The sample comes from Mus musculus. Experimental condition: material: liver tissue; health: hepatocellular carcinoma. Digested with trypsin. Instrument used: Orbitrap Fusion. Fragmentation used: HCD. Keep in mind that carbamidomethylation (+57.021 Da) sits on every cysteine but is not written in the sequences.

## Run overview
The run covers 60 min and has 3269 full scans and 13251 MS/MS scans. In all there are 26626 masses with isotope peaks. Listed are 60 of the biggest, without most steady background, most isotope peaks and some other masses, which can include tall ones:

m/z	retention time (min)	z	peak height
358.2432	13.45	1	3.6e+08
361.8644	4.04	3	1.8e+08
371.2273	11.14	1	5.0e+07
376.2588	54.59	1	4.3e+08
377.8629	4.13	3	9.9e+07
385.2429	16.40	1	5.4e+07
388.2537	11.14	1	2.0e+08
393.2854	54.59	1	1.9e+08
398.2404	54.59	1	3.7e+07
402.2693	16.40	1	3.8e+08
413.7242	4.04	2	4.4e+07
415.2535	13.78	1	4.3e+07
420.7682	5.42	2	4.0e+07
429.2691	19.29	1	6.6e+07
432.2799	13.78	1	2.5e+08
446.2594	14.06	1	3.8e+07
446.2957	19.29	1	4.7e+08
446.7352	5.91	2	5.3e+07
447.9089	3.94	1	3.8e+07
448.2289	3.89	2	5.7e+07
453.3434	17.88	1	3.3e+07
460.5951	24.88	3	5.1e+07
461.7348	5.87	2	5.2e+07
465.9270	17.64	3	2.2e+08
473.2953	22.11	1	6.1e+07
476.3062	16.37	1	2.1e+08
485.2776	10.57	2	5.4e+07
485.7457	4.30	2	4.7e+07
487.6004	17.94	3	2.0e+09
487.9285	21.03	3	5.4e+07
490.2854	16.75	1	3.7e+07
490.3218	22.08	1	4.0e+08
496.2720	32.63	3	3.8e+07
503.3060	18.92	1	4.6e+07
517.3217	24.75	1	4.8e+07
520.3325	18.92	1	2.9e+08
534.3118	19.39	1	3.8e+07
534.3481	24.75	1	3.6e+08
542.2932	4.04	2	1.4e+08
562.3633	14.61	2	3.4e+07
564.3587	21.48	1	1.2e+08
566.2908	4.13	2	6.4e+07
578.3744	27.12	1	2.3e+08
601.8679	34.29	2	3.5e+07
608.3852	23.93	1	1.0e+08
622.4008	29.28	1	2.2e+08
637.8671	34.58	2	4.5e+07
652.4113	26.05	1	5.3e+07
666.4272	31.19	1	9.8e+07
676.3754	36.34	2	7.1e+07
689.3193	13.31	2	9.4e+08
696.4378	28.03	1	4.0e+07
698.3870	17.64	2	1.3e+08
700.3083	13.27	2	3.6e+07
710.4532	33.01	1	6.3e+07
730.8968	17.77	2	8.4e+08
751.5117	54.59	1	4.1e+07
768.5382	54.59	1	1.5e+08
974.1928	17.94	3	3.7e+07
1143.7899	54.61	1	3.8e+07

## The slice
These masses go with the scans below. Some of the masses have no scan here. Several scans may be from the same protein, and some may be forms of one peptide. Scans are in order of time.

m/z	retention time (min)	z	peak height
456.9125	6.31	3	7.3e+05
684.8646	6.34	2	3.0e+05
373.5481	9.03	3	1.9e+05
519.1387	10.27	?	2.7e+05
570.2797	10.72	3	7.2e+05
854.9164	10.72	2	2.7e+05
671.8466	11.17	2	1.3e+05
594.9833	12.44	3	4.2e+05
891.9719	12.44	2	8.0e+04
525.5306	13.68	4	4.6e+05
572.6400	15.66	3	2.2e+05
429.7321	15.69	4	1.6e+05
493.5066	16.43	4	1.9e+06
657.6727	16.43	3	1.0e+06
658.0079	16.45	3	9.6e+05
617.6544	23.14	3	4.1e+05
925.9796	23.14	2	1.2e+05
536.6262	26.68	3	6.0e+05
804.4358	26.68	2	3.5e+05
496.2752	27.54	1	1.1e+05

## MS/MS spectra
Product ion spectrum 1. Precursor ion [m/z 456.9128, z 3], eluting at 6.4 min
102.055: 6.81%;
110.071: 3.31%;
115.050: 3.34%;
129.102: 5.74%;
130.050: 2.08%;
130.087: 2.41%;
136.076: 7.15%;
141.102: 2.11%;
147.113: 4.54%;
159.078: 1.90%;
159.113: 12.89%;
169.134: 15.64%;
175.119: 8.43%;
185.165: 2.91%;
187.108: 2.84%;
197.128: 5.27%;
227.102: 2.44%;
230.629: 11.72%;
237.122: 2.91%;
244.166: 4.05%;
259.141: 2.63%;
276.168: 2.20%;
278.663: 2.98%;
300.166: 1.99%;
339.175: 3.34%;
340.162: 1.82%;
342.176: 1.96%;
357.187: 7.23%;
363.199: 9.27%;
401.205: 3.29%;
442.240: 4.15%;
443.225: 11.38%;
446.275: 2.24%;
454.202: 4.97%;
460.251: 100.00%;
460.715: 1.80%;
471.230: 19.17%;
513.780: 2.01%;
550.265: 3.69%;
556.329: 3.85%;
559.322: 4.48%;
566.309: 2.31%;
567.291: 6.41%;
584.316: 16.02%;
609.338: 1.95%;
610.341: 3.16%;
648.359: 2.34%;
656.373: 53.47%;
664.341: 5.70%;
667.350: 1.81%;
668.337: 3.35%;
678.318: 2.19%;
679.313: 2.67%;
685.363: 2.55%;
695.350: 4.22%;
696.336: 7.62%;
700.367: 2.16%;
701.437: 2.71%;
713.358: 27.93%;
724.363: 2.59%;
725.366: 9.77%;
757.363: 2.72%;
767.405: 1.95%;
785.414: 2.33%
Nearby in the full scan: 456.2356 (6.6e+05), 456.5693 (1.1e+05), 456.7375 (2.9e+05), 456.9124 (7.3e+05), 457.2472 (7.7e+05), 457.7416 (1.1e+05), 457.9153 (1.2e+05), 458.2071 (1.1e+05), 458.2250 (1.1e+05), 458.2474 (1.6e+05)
Ranking:
1. K[+114.0429]NNLEPVPSTR (confident, 99%)
Protein: Villin-1 (Vil1, Q62468)
Fragment ions:
102.055: 6.81% imm. E;
110.071: 3.31% ?;
115.050: 3.34% ?;
129.102: 5.74% ?;
130.050: 2.08% ?;
130.087: 2.41% ?;
136.076: 7.15% ?;
141.102: 2.11% ?;
147.113: 4.54% ?;
159.078: 1.90% ?;
159.113: 12.89% ?;
169.134: 15.64% int(PV-CO);
175.119: 8.43% y1;
185.165: 2.91% ?;
187.108: 2.84% ?;
197.128: 5.27% int(PV);
227.102: 2.44% int(EP);
230.629: 11.72% y4^2;
237.122: 2.91% ?;
244.166: 4.05% ?;
259.141: 2.63% y2-NH3;
276.168: 2.20% y2;
278.663: 2.98% ?;
300.166: 1.99% ?;
339.175: 3.34% b2-H2O;
340.162: 1.82% b2-NH3;
342.176: 1.96% int(NNL);
357.187: 7.23% b2;
363.199: 9.27% y3;
401.205: 3.29% ?;
442.240: 4.15% y4-H2O;
443.225: 11.38% y4-NH3;
446.275: 2.24% ?;
454.202: 4.97% b3-NH3;
460.251: 100.00% y4;
460.715: 1.80% ?;
471.230: 19.17% b3;
513.780: 2.01% ?;
550.265: 3.69% ?;
556.329: 3.85% ?;
559.322: 4.48% y5;
566.309: 2.31% b4-H2O;
567.291: 6.41% b4-NH3;
584.316: 16.02% b4;
609.338: 1.95% ?;
610.341: 3.16% ?;
648.359: 2.34% ?;
656.373: 53.47% y6;
664.341: 5.70% ?;
667.350: 1.81% ?;
668.337: 3.35% ?;
678.318: 2.19% ?;
679.313: 2.67% ?;
685.363: 2.55% a5;
695.350: 4.22% b5-H2O;
696.336: 7.62% b5-NH3;
700.367: 2.16% ?;
701.437: 2.71% ?;
713.358: 27.93% b5;
724.363: 2.59% ?;
725.366: 9.77% ?;
757.363: 2.72% ?;
767.405: 1.95% y7-H2O;
785.414: 2.33% y7

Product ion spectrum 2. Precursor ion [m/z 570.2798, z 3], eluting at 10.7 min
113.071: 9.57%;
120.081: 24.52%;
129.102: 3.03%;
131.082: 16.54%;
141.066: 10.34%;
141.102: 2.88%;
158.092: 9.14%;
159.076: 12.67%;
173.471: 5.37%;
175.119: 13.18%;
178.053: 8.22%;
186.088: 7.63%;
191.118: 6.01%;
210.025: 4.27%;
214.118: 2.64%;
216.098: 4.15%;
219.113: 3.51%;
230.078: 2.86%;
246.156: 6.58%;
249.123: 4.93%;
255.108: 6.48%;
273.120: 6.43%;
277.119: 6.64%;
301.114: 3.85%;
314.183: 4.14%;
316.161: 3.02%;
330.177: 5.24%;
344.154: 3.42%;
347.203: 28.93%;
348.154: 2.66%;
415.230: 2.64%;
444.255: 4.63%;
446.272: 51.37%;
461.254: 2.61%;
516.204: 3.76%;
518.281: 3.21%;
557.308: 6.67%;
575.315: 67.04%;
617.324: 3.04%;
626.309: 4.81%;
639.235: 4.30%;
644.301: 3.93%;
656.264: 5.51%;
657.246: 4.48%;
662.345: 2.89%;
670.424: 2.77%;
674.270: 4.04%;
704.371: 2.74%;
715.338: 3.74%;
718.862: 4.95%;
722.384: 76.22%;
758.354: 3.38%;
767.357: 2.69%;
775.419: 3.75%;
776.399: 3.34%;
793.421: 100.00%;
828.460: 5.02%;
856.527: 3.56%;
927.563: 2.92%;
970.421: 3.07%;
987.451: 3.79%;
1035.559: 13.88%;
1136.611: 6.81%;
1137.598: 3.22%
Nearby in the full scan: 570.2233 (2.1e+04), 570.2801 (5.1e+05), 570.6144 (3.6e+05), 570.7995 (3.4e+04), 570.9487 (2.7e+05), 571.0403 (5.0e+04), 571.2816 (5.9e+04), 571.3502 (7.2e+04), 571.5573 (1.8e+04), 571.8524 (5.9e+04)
Ranking:
1. GTNADNTK[+114.0429]AFEVTAR (confident, 99%)
Protein: Villin-1 (Vil1, Q62468)
Fragment ions:
113.071: 9.57% ?;
120.081: 24.52% imm. F;
129.102: 3.03% ?;
131.082: 16.54% a2;
141.066: 10.34% b2-H2O;
141.102: 2.88% ?;
158.092: 9.14% y1-NH3;
159.076: 12.67% b2;
173.471: 5.37% ?;
175.119: 13.18% y1;
178.053: 8.22% ?;
186.088: 7.63% int(NA);
191.118: 6.01% int(AF-CO);
210.025: 4.27% ?;
214.118: 2.64% ?;
216.098: 4.15% int(TN);
219.113: 3.51% int(AF);
230.078: 2.86% int(DN);
246.156: 6.58% y2;
249.123: 4.93% int(FE-CO);
255.108: 6.48% b3-H2O;
273.120: 6.43% b3;
277.119: 6.64% int(FE);
301.114: 3.85% int(NAD);
314.183: 4.14% int(K[+114.0429]A);
316.161: 3.02% a4;
330.177: 5.24% y3-NH3;
344.154: 3.42% b4;
347.203: 28.93% y3;
348.154: 2.66% int(AFE);
415.230: 2.64% int(TK[+114.0429]A);
444.255: 4.63% ?;
446.272: 51.37% y4;
461.254: 2.61% int(K[+114.0429]AF);
516.204: 3.76% ?;
518.281: 3.21% y8^2;
557.308: 6.67% y5-H2O;
575.315: 67.04% y5;
617.324: 3.04% ?;
626.309: 4.81% ?;
639.235: 4.30% ?;
644.301: 3.93% ?;
656.264: 5.51% b7-H2O;
657.246: 4.48% b7-NH3;
662.345: 2.89% ?;
670.424: 2.77% ?;
674.270: 4.04% b7;
704.371: 2.74% y6-H2O;
715.338: 3.74% ?;
718.862: 4.95% y12^2;
722.384: 76.22% y6;
758.354: 3.38% ?;
767.357: 2.69% ?;
775.419: 3.75% ?;
776.399: 3.34% y7-NH3;
793.421: 100.00% y7;
828.460: 5.02% ?;
856.527: 3.56% ?;
927.563: 2.92% ?;
970.421: 3.07% b9-NH3;
987.451: 3.79% b9;
1035.559: 13.88% y8;
1136.611: 6.81% y9;
1137.598: 3.22% ?

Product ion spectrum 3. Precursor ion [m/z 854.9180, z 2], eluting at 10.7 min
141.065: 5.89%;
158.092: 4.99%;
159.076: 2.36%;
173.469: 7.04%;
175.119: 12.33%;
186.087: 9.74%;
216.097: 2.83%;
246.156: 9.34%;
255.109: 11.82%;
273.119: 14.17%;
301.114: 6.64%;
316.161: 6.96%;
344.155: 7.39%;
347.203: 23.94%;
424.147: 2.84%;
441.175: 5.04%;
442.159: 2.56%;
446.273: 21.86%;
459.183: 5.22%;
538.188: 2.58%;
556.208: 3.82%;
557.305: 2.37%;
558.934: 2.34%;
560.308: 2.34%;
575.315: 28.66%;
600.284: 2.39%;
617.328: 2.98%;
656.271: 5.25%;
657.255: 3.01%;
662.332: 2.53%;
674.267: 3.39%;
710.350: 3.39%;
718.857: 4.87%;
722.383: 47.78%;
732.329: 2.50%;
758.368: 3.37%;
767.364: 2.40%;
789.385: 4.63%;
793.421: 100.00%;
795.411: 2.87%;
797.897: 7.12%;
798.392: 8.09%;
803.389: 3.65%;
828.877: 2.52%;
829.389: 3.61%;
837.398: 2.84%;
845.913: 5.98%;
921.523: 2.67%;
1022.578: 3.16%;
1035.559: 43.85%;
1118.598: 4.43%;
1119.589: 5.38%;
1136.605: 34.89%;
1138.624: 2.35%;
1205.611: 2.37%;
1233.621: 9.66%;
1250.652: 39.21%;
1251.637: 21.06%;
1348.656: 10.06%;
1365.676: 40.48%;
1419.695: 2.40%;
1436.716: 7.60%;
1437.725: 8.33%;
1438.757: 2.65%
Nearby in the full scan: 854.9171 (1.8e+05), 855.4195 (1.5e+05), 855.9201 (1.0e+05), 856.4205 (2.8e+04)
Same neutral mass as scan 2, in a different charge state and at about the same time. Shared peaks include scan 2's y3, y4, y5, y6, y7, y8, y9 and y12^2.
Ranking:
1. GTNADNTK[+114.0429]AFEVTAR (confident, 99%)
Protein: Villin-1 (Vil1, Q62468)
Fragment ions:
141.065: 5.89% b2-H2O;
158.092: 4.99% y1-NH3;
159.076: 2.36% b2;
173.469: 7.04% ?;
175.119: 12.33% y1;
186.087: 9.74% int(NA);
216.097: 2.83% int(TN);
246.156: 9.34% y2;
255.109: 11.82% b3-H2O;
273.119: 14.17% b3;
301.114: 6.64% int(NAD);
316.161: 6.96% a4;
344.155: 7.39% b4;
347.203: 23.94% y3;
424.147: 2.84% ?;
441.175: 5.04% b5-H2O;
442.159: 2.56% b5-NH3;
446.273: 21.86% y4;
459.183: 5.22% b5;
538.188: 2.58% ?;
556.208: 3.82% ?;
557.305: 2.37% y5-H2O;
558.934: 2.34% ?;
560.308: 2.34% ?;
575.315: 28.66% y5;
600.284: 2.39% ?;
617.328: 2.98% ?;
656.271: 5.25% b7-H2O;
657.255: 3.01% ?;
662.332: 2.53% ?;
674.267: 3.39% b7;
710.350: 3.39% y12-NH3^2;
718.857: 4.87% y12^2;
722.383: 47.78% y6;
732.329: 2.50% ?;
758.368: 3.37% ?;
767.364: 2.40% y13-NH3^2;
789.385: 4.63% ?;
793.421: 100.00% y7;
795.411: 2.87% ?;
797.897: 7.12% ?;
798.392: 8.09% ?;
803.389: 3.65% ?;
828.877: 2.52% ?;
829.389: 3.61% ?;
837.398: 2.84% ?;
845.913: 5.98% precursor-H2O^2;
921.523: 2.67% ?;
1022.578: 3.16% ?;
1035.559: 43.85% y8;
1118.598: 4.43% y9-H2O;
1119.589: 5.38% y9-NH3;
1136.605: 34.89% y9;
1138.624: 2.35% ?;
1205.611: 2.37% ?;
1233.621: 9.66% y10-NH3;
1250.652: 39.21% y10;
1251.637: 21.06% ?;
1348.656: 10.06% y11-NH3;
1365.676: 40.48% y11;
1419.695: 2.40% y12-NH3;
1436.716: 7.60% y12;
1437.725: 8.33% y12 M+1;
1438.757: 2.65% ?

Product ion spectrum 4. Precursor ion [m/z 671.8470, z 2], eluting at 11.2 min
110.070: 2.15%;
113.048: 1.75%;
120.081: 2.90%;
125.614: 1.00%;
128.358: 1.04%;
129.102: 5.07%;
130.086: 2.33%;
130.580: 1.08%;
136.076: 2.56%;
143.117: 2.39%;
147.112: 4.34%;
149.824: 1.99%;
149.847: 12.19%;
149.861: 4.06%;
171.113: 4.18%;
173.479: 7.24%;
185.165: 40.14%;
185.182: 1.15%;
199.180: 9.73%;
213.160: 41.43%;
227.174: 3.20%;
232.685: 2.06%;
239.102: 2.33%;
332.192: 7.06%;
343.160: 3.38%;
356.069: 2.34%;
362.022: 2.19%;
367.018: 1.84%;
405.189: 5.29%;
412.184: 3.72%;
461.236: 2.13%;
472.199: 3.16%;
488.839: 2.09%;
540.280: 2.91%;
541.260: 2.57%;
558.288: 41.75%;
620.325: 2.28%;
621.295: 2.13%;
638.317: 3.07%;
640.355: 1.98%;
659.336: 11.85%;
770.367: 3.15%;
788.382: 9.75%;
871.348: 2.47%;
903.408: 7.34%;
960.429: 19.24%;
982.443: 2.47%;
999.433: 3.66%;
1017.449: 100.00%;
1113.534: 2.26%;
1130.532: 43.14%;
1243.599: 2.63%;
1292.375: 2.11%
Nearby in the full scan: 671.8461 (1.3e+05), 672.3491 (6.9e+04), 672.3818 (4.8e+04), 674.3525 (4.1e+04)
Ranking:
1. VLIGGDETPEGQK (confident, 99%)
Protein: UDP-glucose 6-dehydrogenase (Ugdh, O70475)
Fragment ions:
110.070: 2.15% ?;
113.048: 1.75% ?;
120.081: 2.90% ?;
125.614: 1.00% ?;
128.358: 1.04% ?;
129.102: 5.07% y1-H2O;
130.086: 2.33% y1-NH3;
130.580: 1.08% ?;
136.076: 2.56% ?;
143.117: 2.39% int(IG-CO);
147.112: 4.34% y1;
149.824: 1.99% ?;
149.847: 12.19% ?;
149.861: 4.06% ?;
171.113: 4.18% int(IG);
173.479: 7.24% ?;
185.165: 40.14% a2;
185.182: 1.15% ?;
199.180: 9.73% int(LI-CO);
213.160: 41.43% b2;
227.174: 3.20% int(LI);
232.685: 2.06% ?;
239.102: 2.33% ?;
332.192: 7.06% y3;
343.160: 3.38% int(IGGD);
356.069: 2.34% ?;
362.022: 2.19% ?;
367.018: 1.84% ?;
405.189: 5.29% ?;
412.184: 3.72% int(PEGQ);
461.236: 2.13% y4;
472.199: 3.16% y9-NH3^2;
488.839: 2.09% ?;
540.280: 2.91% y5-H2O;
541.260: 2.57% y5-NH3;
558.288: 41.75% y5;
620.325: 2.28% ?;
621.295: 2.13% ?;
638.317: 3.07% ?;
640.355: 1.98% ?;
659.336: 11.85% y6;
770.367: 3.15% y7-H2O;
788.382: 9.75% y7;
871.348: 2.47% ?;
903.408: 7.34% y8;
960.429: 19.24% y9;
982.443: 2.47% ?;
999.433: 3.66% y10-H2O;
1017.449: 100.00% y10;
1113.534: 2.26% ?;
1130.532: 43.14% y11;
1243.599: 2.63% ?;
1292.375: 2.11% ?

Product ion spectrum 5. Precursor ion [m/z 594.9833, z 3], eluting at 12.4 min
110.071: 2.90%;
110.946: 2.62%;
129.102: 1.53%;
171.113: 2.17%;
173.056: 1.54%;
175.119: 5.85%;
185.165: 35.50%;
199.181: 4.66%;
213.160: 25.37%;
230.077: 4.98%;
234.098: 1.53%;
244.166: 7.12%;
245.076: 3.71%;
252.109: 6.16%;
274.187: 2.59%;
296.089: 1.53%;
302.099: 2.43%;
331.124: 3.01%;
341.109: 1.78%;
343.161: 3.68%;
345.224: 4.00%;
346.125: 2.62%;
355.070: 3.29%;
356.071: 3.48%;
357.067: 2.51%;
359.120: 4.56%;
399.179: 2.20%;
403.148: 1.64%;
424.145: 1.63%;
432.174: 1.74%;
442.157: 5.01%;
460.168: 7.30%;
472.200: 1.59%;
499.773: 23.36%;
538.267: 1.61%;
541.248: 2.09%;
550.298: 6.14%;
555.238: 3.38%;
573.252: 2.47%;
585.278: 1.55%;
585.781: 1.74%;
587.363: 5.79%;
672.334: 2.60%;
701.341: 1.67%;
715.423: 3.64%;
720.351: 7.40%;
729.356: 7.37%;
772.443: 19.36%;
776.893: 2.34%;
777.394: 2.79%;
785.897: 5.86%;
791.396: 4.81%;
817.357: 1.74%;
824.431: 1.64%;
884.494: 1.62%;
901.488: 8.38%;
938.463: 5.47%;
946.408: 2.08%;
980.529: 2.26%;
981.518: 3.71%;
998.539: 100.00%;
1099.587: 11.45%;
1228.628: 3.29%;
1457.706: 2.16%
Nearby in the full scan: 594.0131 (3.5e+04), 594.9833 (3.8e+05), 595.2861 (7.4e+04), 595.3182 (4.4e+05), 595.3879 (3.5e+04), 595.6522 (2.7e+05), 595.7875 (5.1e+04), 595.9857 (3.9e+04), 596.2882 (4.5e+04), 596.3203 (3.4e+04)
Against scan 4, this peptide measures about 440.25 Da heavier. Shared peaks include that scan's b2. Moved by the same mass: that scan's y1 to 587.363 (y4 here), y3 to 772.443 (y6 here), y4 to 901.488 (y7 here), y5 to 998.539 (y8 here), y6 to 1099.587 (y9 here).
Ranking:
1. VLIGGDETPEGQK[+114.0429]AVR (confident, 99%)
Protein: UDP-glucose 6-dehydrogenase (Ugdh, O70475)
Fragment ions:
110.071: 2.90% ?;
110.946: 2.62% ?;
129.102: 1.53% ?;
171.113: 2.17% int(IG);
173.056: 1.54% int(GD);
175.119: 5.85% y1;
185.165: 35.50% a2;
199.181: 4.66% ?;
213.160: 25.37% b2;
230.077: 4.98% int(GGD);
234.098: 1.53% ?;
244.166: 7.12% ?;
245.076: 3.71% int(DE);
252.109: 6.16% ?;
274.187: 2.59% y2;
296.089: 1.53% ?;
302.099: 2.43% int(GDE);
331.124: 3.01% ?;
341.109: 1.78% ?;
343.161: 3.68% int(IGGD);
345.224: 4.00% y3;
346.125: 2.62% int(DET);
355.070: 3.29% ?;
356.071: 3.48% ?;
357.067: 2.51% ?;
359.120: 4.56% int(GGDE);
399.179: 2.20% ?;
403.148: 1.64% int(GDET);
424.145: 1.63% ?;
432.174: 1.74% ?;
442.157: 5.01% ?;
460.168: 7.30% ?;
472.200: 1.59% ?;
499.773: 23.36% y8^2;
538.267: 1.61% ?;
541.248: 2.09% ?;
550.298: 6.14% y9^2;
555.238: 3.38% ?;
573.252: 2.47% ?;
585.278: 1.55% ?;
585.781: 1.74% ?;
587.363: 5.79% y4;
672.334: 2.60% y11^2;
701.341: 1.67% ?;
715.423: 3.64% y5;
720.351: 7.40% y13-H2O^2;
729.356: 7.37% y13^2;
772.443: 19.36% y6;
776.893: 2.34% y14-H2O^2;
777.394: 2.79% y14-H2O^2 M+1;
785.897: 5.86% y14^2;
791.396: 4.81% ?;
817.357: 1.74% ?;
824.431: 1.64% ?;
884.494: 1.62% ?;
901.488: 8.38% y7;
938.463: 5.47% ?;
946.408: 2.08% ?;
980.529: 2.26% y8-H2O;
981.518: 3.71% y8-NH3;
998.539: 100.00% y8;
1099.587: 11.45% y9;
1228.628: 3.29% y10;
1457.706: 2.16% y13
Likely interfering peptide: GGHFAAFEEPK, 2+, precursor 595.29. Ions: 244.166 (y2), 252.109 (b3), 399.179 (b4), 541.248 (b6), 791.396 (y7), 938.463 (y8), 946.408 (b9)

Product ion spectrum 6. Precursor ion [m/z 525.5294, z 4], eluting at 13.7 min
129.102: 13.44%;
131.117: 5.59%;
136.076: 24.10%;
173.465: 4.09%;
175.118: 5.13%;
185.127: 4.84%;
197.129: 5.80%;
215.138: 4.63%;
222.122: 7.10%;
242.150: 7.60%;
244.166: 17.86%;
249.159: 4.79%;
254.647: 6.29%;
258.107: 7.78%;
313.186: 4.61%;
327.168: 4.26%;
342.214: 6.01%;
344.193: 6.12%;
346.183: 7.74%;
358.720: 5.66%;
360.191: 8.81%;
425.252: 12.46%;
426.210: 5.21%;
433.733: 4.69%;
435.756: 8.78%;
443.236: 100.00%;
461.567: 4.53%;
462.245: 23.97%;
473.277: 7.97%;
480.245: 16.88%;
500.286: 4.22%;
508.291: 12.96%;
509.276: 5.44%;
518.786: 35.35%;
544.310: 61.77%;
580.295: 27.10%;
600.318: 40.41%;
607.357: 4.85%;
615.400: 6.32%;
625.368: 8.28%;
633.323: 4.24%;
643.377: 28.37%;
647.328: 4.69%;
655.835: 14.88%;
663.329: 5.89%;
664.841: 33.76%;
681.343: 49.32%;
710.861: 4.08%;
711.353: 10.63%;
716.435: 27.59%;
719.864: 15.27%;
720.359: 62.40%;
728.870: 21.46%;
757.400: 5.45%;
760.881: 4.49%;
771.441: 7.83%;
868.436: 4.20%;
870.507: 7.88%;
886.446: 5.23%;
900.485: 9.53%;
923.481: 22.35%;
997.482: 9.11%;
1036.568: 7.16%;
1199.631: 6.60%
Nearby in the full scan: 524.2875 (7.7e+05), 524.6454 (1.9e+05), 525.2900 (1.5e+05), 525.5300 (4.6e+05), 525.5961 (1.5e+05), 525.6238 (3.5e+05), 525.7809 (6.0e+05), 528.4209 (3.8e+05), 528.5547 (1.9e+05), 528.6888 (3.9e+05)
Ranking:
1. KAAATTVQEYLK[+114.0429]THPGNR (confident, 99%)
Protein: Villin-1 (Vil1, Q62468)
Fragment ions:
129.102: 13.44% ?;
131.117: 5.59% ?;
136.076: 24.10% imm. Y;
173.465: 4.09% ?;
175.118: 5.13% y1;
185.127: 4.84% ?;
197.129: 5.80% ?;
215.138: 4.63% ?;
222.122: 7.10% y4^2;
242.150: 7.60% ?;
244.166: 17.86% ?;
249.159: 4.79% ?;
254.647: 6.29% ?;
258.107: 7.78% int(QE);
313.186: 4.61% b7-H2O^2;
327.168: 4.26% ?;
342.214: 6.01% b4;
344.193: 6.12% int(K[+114.0429]T);
346.183: 7.74% y3;
358.720: 5.66% ?;
360.191: 8.81% ?;
425.252: 12.46% b5-H2O;
426.210: 5.21% y4-NH3;
433.733: 4.69% ?;
435.756: 8.78% ?;
443.236: 100.00% y4;
461.567: 4.53% ?;
462.245: 23.97% y7^2;
473.277: 7.97% ?;
480.245: 16.88% ?;
500.286: 4.22% ?;
508.291: 12.96% ?;
509.276: 5.44% ?;
518.786: 35.35% y8^2;
544.310: 61.77% b6;
580.295: 27.10% y5;
600.318: 40.41% y9^2;
607.357: 4.85% ?;
615.400: 6.32% ?;
625.368: 8.28% b7-H2O;
633.323: 4.24% ?;
643.377: 28.37% b7;
647.328: 4.69% ?;
655.835: 14.88% y10-H2O^2;
663.329: 5.89% y6-H2O;
664.841: 33.76% y10^2;
681.343: 49.32% y6;
710.861: 4.08% ?;
711.353: 10.63% ?;
716.435: 27.59% ?;
719.864: 15.27% y11-H2O^2;
720.359: 62.40% y11-NH3^2;
728.870: 21.46% y11^2;
757.400: 5.45% ?;
760.881: 4.49% ?;
771.441: 7.83% b8;
868.436: 4.20% ?;
870.507: 7.88% ?;
886.446: 5.23% ?;
900.485: 9.53% b9;
923.481: 22.35% y7;
997.482: 9.11% ?;
1036.568: 7.16% y8;
1199.631: 6.60% y9

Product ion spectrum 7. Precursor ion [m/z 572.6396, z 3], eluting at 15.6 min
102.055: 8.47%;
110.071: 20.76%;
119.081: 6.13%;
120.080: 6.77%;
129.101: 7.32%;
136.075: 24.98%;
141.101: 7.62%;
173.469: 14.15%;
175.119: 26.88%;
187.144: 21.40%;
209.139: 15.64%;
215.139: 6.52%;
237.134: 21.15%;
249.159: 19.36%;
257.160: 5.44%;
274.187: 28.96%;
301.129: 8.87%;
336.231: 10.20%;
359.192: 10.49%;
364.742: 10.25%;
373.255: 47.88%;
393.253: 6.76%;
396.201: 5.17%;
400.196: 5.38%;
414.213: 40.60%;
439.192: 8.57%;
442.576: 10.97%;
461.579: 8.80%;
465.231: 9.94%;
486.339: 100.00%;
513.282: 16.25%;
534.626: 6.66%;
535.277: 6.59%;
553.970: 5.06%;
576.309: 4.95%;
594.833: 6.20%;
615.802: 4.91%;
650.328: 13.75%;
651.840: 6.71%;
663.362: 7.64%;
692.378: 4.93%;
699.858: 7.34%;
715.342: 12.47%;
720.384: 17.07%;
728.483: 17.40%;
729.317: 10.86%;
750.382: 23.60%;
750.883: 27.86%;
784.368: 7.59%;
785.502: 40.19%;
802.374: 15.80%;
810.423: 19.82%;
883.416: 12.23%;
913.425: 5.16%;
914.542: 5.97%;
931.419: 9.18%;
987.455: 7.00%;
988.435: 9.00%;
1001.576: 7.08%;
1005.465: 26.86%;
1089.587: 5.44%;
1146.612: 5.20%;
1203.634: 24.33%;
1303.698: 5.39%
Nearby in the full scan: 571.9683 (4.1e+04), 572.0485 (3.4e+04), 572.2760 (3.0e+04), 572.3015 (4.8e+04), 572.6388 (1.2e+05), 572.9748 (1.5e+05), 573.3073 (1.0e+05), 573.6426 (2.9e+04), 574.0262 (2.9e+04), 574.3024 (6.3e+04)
Ranking:
1. LYHVSDSEGK[+114.0429]LVVR (confident, 99%)
Protein: Villin-1 (Vil1, Q62468)
Fragment ions:
102.055: 8.47% imm. E;
110.071: 20.76% imm. H;
119.081: 6.13% ?;
120.080: 6.77% ?;
129.101: 7.32% ?;
136.075: 24.98% imm. Y;
141.101: 7.62% ?;
173.469: 14.15% ?;
175.119: 26.88% y1;
187.144: 21.40% ?;
209.139: 15.64% int(HV-CO);
215.139: 6.52% ?;
237.134: 21.15% int(HV);
249.159: 19.36% a2;
257.160: 5.44% y2-NH3;
274.187: 28.96% y2;
301.129: 8.87% int(YH);
336.231: 10.20% ?;
359.192: 10.49% ?;
364.742: 10.25% y5^2;
373.255: 47.88% y3;
393.253: 6.76% y6^2;
396.201: 5.17% b3-H2O;
400.196: 5.38% int(YHV);
414.213: 40.60% b3;
439.192: 8.57% int(HVSD);
442.576: 10.97% ?;
461.579: 8.80% ?;
465.231: 9.94% ?;
486.339: 100.00% y4;
513.282: 16.25% b4;
534.626: 6.66% ?;
535.277: 6.59% ?;
553.970: 5.06% ?;
576.309: 4.95% ?;
594.833: 6.20% ?;
615.802: 4.91% ?;
650.328: 13.75% ?;
651.840: 6.71% ?;
663.362: 7.64% ?;
692.378: 4.93% ?;
699.858: 7.34% ?;
715.342: 12.47% b6;
720.384: 17.07% y12^2;
728.483: 17.40% y5;
729.317: 10.86% ?;
750.382: 23.60% ?;
750.883: 27.86% ?;
784.368: 7.59% b7-H2O;
785.502: 40.19% y6;
802.374: 15.80% b7;
810.423: 19.82% ?;
883.416: 12.23% ?;
913.425: 5.16% ?;
914.542: 5.97% y7;
931.419: 9.18% b8;
987.455: 7.00% ?;
988.435: 9.00% b9;
1001.576: 7.08% y8;
1005.465: 26.86% ?;
1089.587: 5.44% ?;
1146.612: 5.20% ?;
1203.634: 24.33% y10;
1303.698: 5.39% ?

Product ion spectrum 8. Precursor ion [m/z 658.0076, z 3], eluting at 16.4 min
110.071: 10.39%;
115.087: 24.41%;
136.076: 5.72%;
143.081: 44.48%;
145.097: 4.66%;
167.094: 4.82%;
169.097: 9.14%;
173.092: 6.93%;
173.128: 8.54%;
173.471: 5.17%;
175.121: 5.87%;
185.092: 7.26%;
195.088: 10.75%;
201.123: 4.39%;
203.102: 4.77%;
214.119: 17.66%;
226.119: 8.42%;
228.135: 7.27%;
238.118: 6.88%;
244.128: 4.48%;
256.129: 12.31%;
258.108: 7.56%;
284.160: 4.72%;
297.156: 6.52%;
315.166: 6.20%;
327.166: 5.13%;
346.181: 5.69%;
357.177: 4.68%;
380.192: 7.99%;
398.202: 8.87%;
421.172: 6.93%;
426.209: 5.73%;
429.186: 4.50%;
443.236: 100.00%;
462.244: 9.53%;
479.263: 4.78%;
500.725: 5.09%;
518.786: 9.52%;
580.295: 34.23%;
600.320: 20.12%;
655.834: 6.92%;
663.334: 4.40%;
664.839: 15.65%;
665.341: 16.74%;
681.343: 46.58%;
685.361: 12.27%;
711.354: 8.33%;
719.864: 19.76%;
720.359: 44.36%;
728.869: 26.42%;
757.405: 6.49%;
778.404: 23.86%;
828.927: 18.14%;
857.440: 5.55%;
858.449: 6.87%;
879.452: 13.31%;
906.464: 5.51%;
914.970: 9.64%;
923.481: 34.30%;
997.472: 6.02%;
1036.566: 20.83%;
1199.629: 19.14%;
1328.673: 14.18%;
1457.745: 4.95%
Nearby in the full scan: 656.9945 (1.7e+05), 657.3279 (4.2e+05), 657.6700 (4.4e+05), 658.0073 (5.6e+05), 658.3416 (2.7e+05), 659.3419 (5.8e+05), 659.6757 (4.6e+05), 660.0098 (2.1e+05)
Ranking:
1. AAATTVQEYLK[+114.0429]THPGNR isolated at M+1 (confident, 99%)
Protein: Villin-1 (Vil1, Q62468)
Fragment ions:
110.071: 10.39% imm. H;
115.087: 24.41% a2;
136.076: 5.72% imm. Y;
143.081: 44.48% b2;
145.097: 4.66% int(AT-CO);
167.094: 4.82% ?;
169.097: 9.14% ?;
173.092: 6.93% int(AT);
173.128: 8.54% int(TV-CO);
173.471: 5.17% ?;
175.121: 5.87% y1;
185.092: 7.26% int(TT-H2O);
195.088: 10.75% ?;
201.123: 4.39% int(TV);
203.102: 4.77% int(TT);
214.119: 17.66% b3;
226.119: 8.42% int(AAT-H2O);
228.135: 7.27% int(VQ);
238.118: 6.88% ?;
244.128: 4.48% int(AAT);
256.129: 12.31% ?;
258.108: 7.56% int(QE);
284.160: 4.72% ?;
297.156: 6.52% b4-H2O;
315.166: 6.20% b4;
327.166: 5.13% ?;
346.181: 5.69% y3;
357.177: 4.68% int(VQE);
380.192: 7.99% ?;
398.202: 8.87% b5-H2O;
421.172: 6.93% int(QEY);
426.209: 5.73% y4-NH3;
429.186: 4.50% ?;
443.236: 100.00% y4;
462.244: 9.53% y7^2;
479.263: 4.78% ?;
500.725: 5.09% ?;
518.786: 9.52% y8^2;
580.295: 34.23% y5;
600.320: 20.12% y9^2;
655.834: 6.92% y10-H2O^2;
663.334: 4.40% y6-H2O;
664.839: 15.65% y10^2;
665.341: 16.74% y10^2 M+1;
681.343: 46.58% y6;
685.361: 12.27% ?;
711.354: 8.33% ?;
719.864: 19.76% y11-H2O^2;
720.359: 44.36% y11-NH3^2;
728.869: 26.42% y11^2;
757.405: 6.49% ?;
778.404: 23.86% y12^2;
828.927: 18.14% y13^2;
857.440: 5.55% ?;
858.449: 6.87% ?;
879.452: 13.31% y14^2;
906.464: 5.51% ?;
914.970: 9.64% y15^2;
923.481: 34.30% y7;
997.472: 6.02% ?;
1036.566: 20.83% y8;
1199.629: 19.14% y9;
1328.673: 14.18% y10;
1457.745: 4.95% ?

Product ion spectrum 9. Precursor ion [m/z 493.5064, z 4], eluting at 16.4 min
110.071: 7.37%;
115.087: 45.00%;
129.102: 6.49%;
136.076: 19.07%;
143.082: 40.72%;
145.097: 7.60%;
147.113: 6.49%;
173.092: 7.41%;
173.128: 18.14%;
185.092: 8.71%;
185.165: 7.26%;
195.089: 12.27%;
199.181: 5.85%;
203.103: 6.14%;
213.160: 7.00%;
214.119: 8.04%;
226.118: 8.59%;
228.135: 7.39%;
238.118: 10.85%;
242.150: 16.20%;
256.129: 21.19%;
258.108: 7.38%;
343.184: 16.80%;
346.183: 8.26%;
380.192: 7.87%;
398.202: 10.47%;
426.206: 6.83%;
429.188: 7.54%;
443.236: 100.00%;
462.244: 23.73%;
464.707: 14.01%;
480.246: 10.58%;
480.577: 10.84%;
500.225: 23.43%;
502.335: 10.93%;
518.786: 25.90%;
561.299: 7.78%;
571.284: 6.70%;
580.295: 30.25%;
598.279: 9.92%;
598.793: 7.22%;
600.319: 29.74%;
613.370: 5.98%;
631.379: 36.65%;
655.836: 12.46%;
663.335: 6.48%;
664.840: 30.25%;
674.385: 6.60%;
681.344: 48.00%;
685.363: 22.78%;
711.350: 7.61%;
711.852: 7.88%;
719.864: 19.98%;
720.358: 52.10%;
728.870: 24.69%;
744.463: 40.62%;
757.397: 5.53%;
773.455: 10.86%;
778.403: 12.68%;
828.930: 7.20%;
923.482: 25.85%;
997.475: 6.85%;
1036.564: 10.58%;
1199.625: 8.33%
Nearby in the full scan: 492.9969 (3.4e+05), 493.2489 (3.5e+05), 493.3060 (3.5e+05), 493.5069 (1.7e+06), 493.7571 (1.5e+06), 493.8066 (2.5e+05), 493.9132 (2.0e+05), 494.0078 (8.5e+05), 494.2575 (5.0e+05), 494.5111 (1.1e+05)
Against scan 6, this peptide measures about 128.09 Da lighter. Recurring here: scan 6's y7, y7^2, y8, y8^2, y9, y9^2, y10^2 and y11^2. Shifted by that mass: scan 6's b4 to 214.119 (b3 here).
Ranking:
1. AAATTVQEYLK[+114.0429]THPGNR (confident, 99%)
Protein: Villin-1 (Vil1, Q62468)
Fragment ions:
110.071: 7.37% imm. H;
115.087: 45.00% a2;
129.102: 6.49% ?;
136.076: 19.07% imm. Y;
143.082: 40.72% b2;
145.097: 7.60% int(AT-CO);
147.113: 6.49% ?;
173.092: 7.41% int(AT);
173.128: 18.14% ?;
185.092: 8.71% int(TT-H2O);
185.165: 7.26% ?;
195.089: 12.27% ?;
199.181: 5.85% ?;
203.103: 6.14% int(TT);
213.160: 7.00% ?;
214.119: 8.04% b3;
226.118: 8.59% ?;
228.135: 7.39% int(VQ);
238.118: 10.85% ?;
242.150: 16.20% ?;
256.129: 21.19% ?;
258.108: 7.38% int(QE);
343.184: 16.80% ?;
346.183: 8.26% y3;
380.192: 7.87% ?;
398.202: 10.47% b5-H2O;
426.206: 6.83% y4-NH3;
429.188: 7.54% ?;
443.236: 100.00% y4;
462.244: 23.73% y7^2;
464.707: 14.01% ?;
480.246: 10.58% ?;
480.577: 10.84% ?;
500.225: 23.43% ?;
502.335: 10.93% ?;
518.786: 25.90% y8^2;
561.299: 7.78% ?;
571.284: 6.70% ?;
580.295: 30.25% y5;
598.279: 9.92% ?;
598.793: 7.22% ?;
600.319: 29.74% y9^2;
613.370: 5.98% ?;
631.379: 36.65% ?;
655.836: 12.46% y10-H2O^2;
663.335: 6.48% y6-H2O;
664.840: 30.25% y10^2;
674.385: 6.60% ?;
681.344: 48.00% y6;
685.363: 22.78% ?;
711.350: 7.61% ?;
711.852: 7.88% ?;
719.864: 19.98% y11-H2O^2;
720.358: 52.10% y11-NH3^2;
728.870: 24.69% y11^2;
744.463: 40.62% ?;
757.397: 5.53% ?;
773.455: 10.86% ?;
778.403: 12.68% y12^2;
828.930: 7.20% y13^2;
923.482: 25.85% y7;
997.475: 6.85% ?;
1036.564: 10.58% y8;
1199.625: 8.33% y9

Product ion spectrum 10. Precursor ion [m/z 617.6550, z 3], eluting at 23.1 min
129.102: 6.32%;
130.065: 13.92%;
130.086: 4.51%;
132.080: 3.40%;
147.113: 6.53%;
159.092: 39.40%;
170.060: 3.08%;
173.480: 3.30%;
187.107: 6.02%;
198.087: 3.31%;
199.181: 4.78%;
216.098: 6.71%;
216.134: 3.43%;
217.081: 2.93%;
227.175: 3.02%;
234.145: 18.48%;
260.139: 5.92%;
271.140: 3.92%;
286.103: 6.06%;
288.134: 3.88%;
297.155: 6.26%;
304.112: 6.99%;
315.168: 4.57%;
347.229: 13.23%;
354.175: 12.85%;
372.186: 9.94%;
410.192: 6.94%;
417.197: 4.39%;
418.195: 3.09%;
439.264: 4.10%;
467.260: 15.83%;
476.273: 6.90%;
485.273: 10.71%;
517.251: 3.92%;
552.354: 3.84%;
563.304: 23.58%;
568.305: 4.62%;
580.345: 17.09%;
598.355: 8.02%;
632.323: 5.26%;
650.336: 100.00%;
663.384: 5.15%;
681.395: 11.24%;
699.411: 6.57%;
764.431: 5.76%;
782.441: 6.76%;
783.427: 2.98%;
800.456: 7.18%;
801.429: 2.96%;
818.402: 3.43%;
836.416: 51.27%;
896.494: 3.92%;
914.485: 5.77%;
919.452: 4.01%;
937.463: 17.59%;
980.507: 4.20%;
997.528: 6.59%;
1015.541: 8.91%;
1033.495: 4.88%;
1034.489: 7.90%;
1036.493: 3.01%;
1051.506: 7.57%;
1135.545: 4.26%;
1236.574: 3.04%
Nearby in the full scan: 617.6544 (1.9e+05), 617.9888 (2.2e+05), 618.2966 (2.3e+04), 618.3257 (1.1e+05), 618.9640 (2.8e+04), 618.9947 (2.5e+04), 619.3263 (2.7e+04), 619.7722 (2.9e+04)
Ranking:
1. EK[+114.0429]ILTTNTWSSELSK (confident, 99%)
Protein: UDP-glucose 6-dehydrogenase (Ugdh, O70475)
Fragment ions:
129.102: 6.32% y1-H2O;
130.065: 13.92% ?;
130.086: 4.51% y1-NH3;
132.080: 3.40% ?;
147.113: 6.53% y1;
159.092: 39.40% imm. W;
170.060: 3.08% ?;
173.480: 3.30% ?;
187.107: 6.02% ?;
198.087: 3.31% int(TN-H2O);
199.181: 4.78% int(IL-CO);
216.098: 6.71% int(TN);
216.134: 3.43% y2-H2O;
217.081: 2.93% int(SE);
227.175: 3.02% int(IL);
234.145: 18.48% y2;
260.139: 5.92% int(TW-CO);
271.140: 3.92% ?;
286.103: 6.06% int(SSE-H2O);
288.134: 3.88% int(TW);
297.155: 6.26% ?;
304.112: 6.99% int(SSE);
315.168: 4.57% ?;
347.229: 13.23% y3;
354.175: 12.85% b2-H2O;
372.186: 9.94% b2;
410.192: 6.94% ?;
417.197: 4.39% int(SSEL);
418.195: 3.09% int(TTNT);
439.264: 4.10% ?;
467.260: 15.83% b3-H2O;
476.273: 6.90% y4;
485.273: 10.71% b3;
517.251: 3.92% y9-H2O^2;
552.354: 3.84% ?;
563.304: 23.58% y5;
568.305: 4.62% ?;
580.345: 17.09% b4-H2O;
598.355: 8.02% b4;
632.323: 5.26% y6-H2O;
650.336: 100.00% y6;
663.384: 5.15% ?;
681.395: 11.24% b5-H2O;
699.411: 6.57% ?;
764.431: 5.76% ?;
782.441: 6.76% b6-H2O;
783.427: 2.98% b6-NH3;
800.456: 7.18% b6;
801.429: 2.96% ?;
818.402: 3.43% y7-H2O;
836.416: 51.27% y7;
896.494: 3.92% ?;
914.485: 5.77% ?;
919.452: 4.01% y8-H2O;
937.463: 17.59% y8;
980.507: 4.20% ?;
997.528: 6.59% b8-H2O;
1015.541: 8.91% b8;
1033.495: 4.88% y9-H2O;
1034.489: 7.90% y9-NH3;
1036.493: 3.01% ?;
1051.506: 7.57% y9;
1135.545: 4.26% ?;
1236.574: 3.04% y11-NH3

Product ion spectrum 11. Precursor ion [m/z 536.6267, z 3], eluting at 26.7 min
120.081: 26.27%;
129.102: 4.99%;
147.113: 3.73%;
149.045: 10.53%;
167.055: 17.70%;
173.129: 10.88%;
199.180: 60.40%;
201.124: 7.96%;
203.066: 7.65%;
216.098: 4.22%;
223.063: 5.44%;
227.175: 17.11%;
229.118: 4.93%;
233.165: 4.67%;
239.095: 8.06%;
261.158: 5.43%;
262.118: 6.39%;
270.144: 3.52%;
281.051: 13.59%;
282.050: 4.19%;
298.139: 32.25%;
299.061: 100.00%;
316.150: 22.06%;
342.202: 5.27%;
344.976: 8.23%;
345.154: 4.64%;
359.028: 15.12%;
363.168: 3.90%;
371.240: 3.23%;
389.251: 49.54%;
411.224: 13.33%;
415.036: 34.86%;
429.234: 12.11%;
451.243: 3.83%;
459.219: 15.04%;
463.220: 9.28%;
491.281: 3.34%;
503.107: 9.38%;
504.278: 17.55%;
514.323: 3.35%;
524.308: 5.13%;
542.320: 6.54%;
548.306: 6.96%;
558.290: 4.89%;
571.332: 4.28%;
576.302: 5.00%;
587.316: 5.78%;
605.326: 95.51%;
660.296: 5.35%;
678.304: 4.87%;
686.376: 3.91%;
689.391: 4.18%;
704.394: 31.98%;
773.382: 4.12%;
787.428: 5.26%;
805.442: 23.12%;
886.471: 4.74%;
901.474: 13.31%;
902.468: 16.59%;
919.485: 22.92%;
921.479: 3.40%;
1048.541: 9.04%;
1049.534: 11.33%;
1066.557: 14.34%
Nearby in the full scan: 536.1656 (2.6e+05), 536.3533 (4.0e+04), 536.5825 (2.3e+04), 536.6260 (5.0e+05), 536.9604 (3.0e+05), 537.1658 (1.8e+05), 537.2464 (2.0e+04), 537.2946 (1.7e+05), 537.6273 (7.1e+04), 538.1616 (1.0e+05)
Ranking:
1. IIDSLFNTVTDK[+114.0429]K (confident, 99%)
Protein: UDP-glucose 6-dehydrogenase (Ugdh, O70475)
Fragment ions:
120.081: 26.27% imm. F;
129.102: 4.99% y1-H2O;
147.113: 3.73% y1;
149.045: 10.53% ?;
167.055: 17.70% ?;
173.129: 10.88% int(SL-CO);
199.180: 60.40% a2;
201.124: 7.96% int(SL);
203.066: 7.65% int(DS);
216.098: 4.22% int(NT);
223.063: 5.44% ?;
227.175: 17.11% b2;
229.118: 4.93% int(ID);
233.165: 4.67% int(LF-CO);
239.095: 8.06% ?;
261.158: 5.43% int(LF);
262.118: 6.39% int(FN);
270.144: 3.52% ?;
281.051: 13.59% ?;
282.050: 4.19% ?;
298.139: 32.25% int(IDS-H2O);
299.061: 100.00% ?;
316.150: 22.06% int(IDS);
342.202: 5.27% b3;
344.976: 8.23% ?;
345.154: 4.64% int(FNT-H2O);
359.028: 15.12% ?;
363.168: 3.90% int(FNT);
371.240: 3.23% y2-H2O;
389.251: 49.54% y2;
411.224: 13.33% b4-H2O;
415.036: 34.86% ?;
429.234: 12.11% b4;
451.243: 3.83% y7-H2O^2;
459.219: 15.04% int(TDK[+114.0429]);
463.220: 9.28% int(DSLF);
491.281: 3.34% ?;
503.107: 9.38% ?;
504.278: 17.55% y3;
514.323: 3.35% a5;
524.308: 5.13% b5-H2O;
542.320: 6.54% b5;
548.306: 6.96% ?;
558.290: 4.89% int(VTDK[+114.0429]);
571.332: 4.28% ?;
576.302: 5.00% ?;
587.316: 5.78% y4-H2O;
605.326: 95.51% y4;
660.296: 5.35% ?;
678.304: 4.87% ?;
686.376: 3.91% ?;
689.391: 4.18% b6;
704.394: 31.98% y5;
773.382: 4.12% ?;
787.428: 5.26% y6-H2O;
805.442: 23.12% y6;
886.471: 4.74% b8-H2O;
901.474: 13.31% y7-H2O;
902.468: 16.59% ?;
919.485: 22.92% y7;
921.479: 3.40% ?;
1048.541: 9.04% y8-H2O;
1049.534: 11.33% y8-NH3;
1066.557: 14.34% y8

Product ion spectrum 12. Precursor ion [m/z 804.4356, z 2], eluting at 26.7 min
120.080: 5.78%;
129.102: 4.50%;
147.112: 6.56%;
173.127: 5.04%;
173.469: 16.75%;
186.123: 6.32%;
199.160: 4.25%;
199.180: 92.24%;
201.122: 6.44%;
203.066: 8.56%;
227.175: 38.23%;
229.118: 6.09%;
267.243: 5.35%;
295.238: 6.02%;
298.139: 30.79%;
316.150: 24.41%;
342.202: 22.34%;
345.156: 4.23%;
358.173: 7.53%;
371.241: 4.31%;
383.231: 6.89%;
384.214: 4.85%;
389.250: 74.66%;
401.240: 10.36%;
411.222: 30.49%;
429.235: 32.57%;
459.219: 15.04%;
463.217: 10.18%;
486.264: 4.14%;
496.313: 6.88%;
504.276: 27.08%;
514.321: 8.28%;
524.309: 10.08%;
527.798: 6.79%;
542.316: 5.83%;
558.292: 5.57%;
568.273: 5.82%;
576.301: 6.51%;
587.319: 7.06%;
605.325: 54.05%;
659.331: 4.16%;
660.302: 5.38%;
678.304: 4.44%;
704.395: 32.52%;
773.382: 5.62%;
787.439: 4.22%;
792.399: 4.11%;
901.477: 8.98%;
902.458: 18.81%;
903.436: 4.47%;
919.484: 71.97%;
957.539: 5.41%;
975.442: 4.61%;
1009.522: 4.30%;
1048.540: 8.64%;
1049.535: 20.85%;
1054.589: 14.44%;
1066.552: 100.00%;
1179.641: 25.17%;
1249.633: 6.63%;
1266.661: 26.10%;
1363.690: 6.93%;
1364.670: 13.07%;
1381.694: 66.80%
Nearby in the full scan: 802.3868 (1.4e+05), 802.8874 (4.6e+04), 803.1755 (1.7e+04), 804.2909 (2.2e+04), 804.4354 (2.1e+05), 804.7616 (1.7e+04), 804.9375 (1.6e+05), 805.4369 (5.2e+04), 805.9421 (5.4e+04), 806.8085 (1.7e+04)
Same neutral mass as scan 11, in a different charge state and at about the same time. Recurring here: that scan's b5, y1, y2, y3, y4, y5, y7 and y8.
Ranking:
1. IIDSLFNTVTDK[+114.0429]K (confident, 99%)
Protein: UDP-glucose 6-dehydrogenase (Ugdh, O70475)
Fragment ions:
120.080: 5.78% imm. F;
129.102: 4.50% y1-H2O;
147.112: 6.56% y1;
173.127: 5.04% int(SL-CO);
173.469: 16.75% ?;
186.123: 6.32% ?;
199.160: 4.25% ?;
199.180: 92.24% a2;
201.122: 6.44% int(SL);
203.066: 8.56% int(DS);
227.175: 38.23% b2;
229.118: 6.09% int(ID);
267.243: 5.35% ?;
295.238: 6.02% ?;
298.139: 30.79% int(IDS-H2O);
316.150: 24.41% int(IDS);
342.202: 22.34% b3;
345.156: 4.23% ?;
358.173: 7.53% int(DK[+114.0429]);
371.241: 4.31% y2-H2O;
383.231: 6.89% ?;
384.214: 4.85% ?;
389.250: 74.66% y2;
401.240: 10.36% a4;
411.222: 30.49% b4-H2O;
429.235: 32.57% b4;
459.219: 15.04% int(TDK[+114.0429]);
463.217: 10.18% int(DSLF);
486.264: 4.14% y3-H2O;
496.313: 6.88% ?;
504.276: 27.08% y3;
514.321: 8.28% a5;
524.309: 10.08% b5-H2O;
527.798: 6.79% ?;
542.316: 5.83% b5;
558.292: 5.57% ?;
568.273: 5.82% ?;
576.301: 6.51% ?;
587.319: 7.06% y4-H2O;
605.325: 54.05% y4;
659.331: 4.16% ?;
660.302: 5.38% ?;
678.304: 4.44% ?;
704.395: 32.52% y5;
773.382: 5.62% ?;
787.439: 4.22% y6-H2O;
792.399: 4.11% ?;
901.477: 8.98% y7-H2O;
902.458: 18.81% y7-NH3;
903.436: 4.47% ?;
919.484: 71.97% y7;
957.539: 5.41% ?;
975.442: 4.61% ?;
1009.522: 4.30% ?;
1048.540: 8.64% y8-H2O;
1049.535: 20.85% y8-NH3;
1054.589: 14.44% ?;
1066.552: 100.00% y8;
1179.641: 25.17% y9;
1249.633: 6.63% y10-NH3;
1266.661: 26.10% y10;
1363.690: 6.93% y11-H2O;
1364.670: 13.07% y11-NH3;
1381.694: 66.80% y11

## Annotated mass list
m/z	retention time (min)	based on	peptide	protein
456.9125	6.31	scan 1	K[+114.0429]NNLEPVPSTR	Vil1
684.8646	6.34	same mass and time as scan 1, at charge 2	K[+114.0429]NNLEPVPSTR	Vil1
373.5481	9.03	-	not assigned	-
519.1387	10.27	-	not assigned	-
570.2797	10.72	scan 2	GTNADNTK[+114.0429]AFEVTAR	Vil1
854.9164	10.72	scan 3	GTNADNTK[+114.0429]AFEVTAR	Vil1
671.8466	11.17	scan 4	VLIGGDETPEGQK	Ugdh
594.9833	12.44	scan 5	VLIGGDETPEGQK[+114.0429]AVR	Ugdh
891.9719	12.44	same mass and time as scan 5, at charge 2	VLIGGDETPEGQK[+114.0429]AVR	Ugdh
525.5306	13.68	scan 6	KAAATTVQEYLK[+114.0429]THPGNR	Vil1
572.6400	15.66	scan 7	LYHVSDSEGK[+114.0429]LVVR	Vil1
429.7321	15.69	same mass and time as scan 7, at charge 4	LYHVSDSEGK[+114.0429]LVVR	Vil1
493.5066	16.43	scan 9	AAATTVQEYLK[+114.0429]THPGNR	Vil1
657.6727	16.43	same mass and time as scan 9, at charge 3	AAATTVQEYLK[+114.0429]THPGNR	Vil1
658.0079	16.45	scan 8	AAATTVQEYLK[+114.0429]THPGNR isolated at M+1	Vil1
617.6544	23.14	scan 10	EK[+114.0429]ILTTNTWSSELSK	Ugdh
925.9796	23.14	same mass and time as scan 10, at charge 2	EK[+114.0429]ILTTNTWSSELSK	Ugdh
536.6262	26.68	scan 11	IIDSLFNTVTDK[+114.0429]K	Ugdh
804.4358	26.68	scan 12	IIDSLFNTVTDK[+114.0429]K	Ugdh
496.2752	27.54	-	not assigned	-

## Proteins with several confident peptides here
- Scans 1, 2, 3, 6, 7, 8 and 9: 5 peptides of Villin-1 (Vil1, Q62468). These scans cover residues 255-268, 506-516, 522-536 and 672-689 of its 827 residues.
- Scans 4, 5, 10, 11 and 12: 4 peptides of UDP-glucose 6-dehydrogenase (Ugdh, O70475). These scans cover residues 178-193, 206-220 and 318-330 of its 493 residues.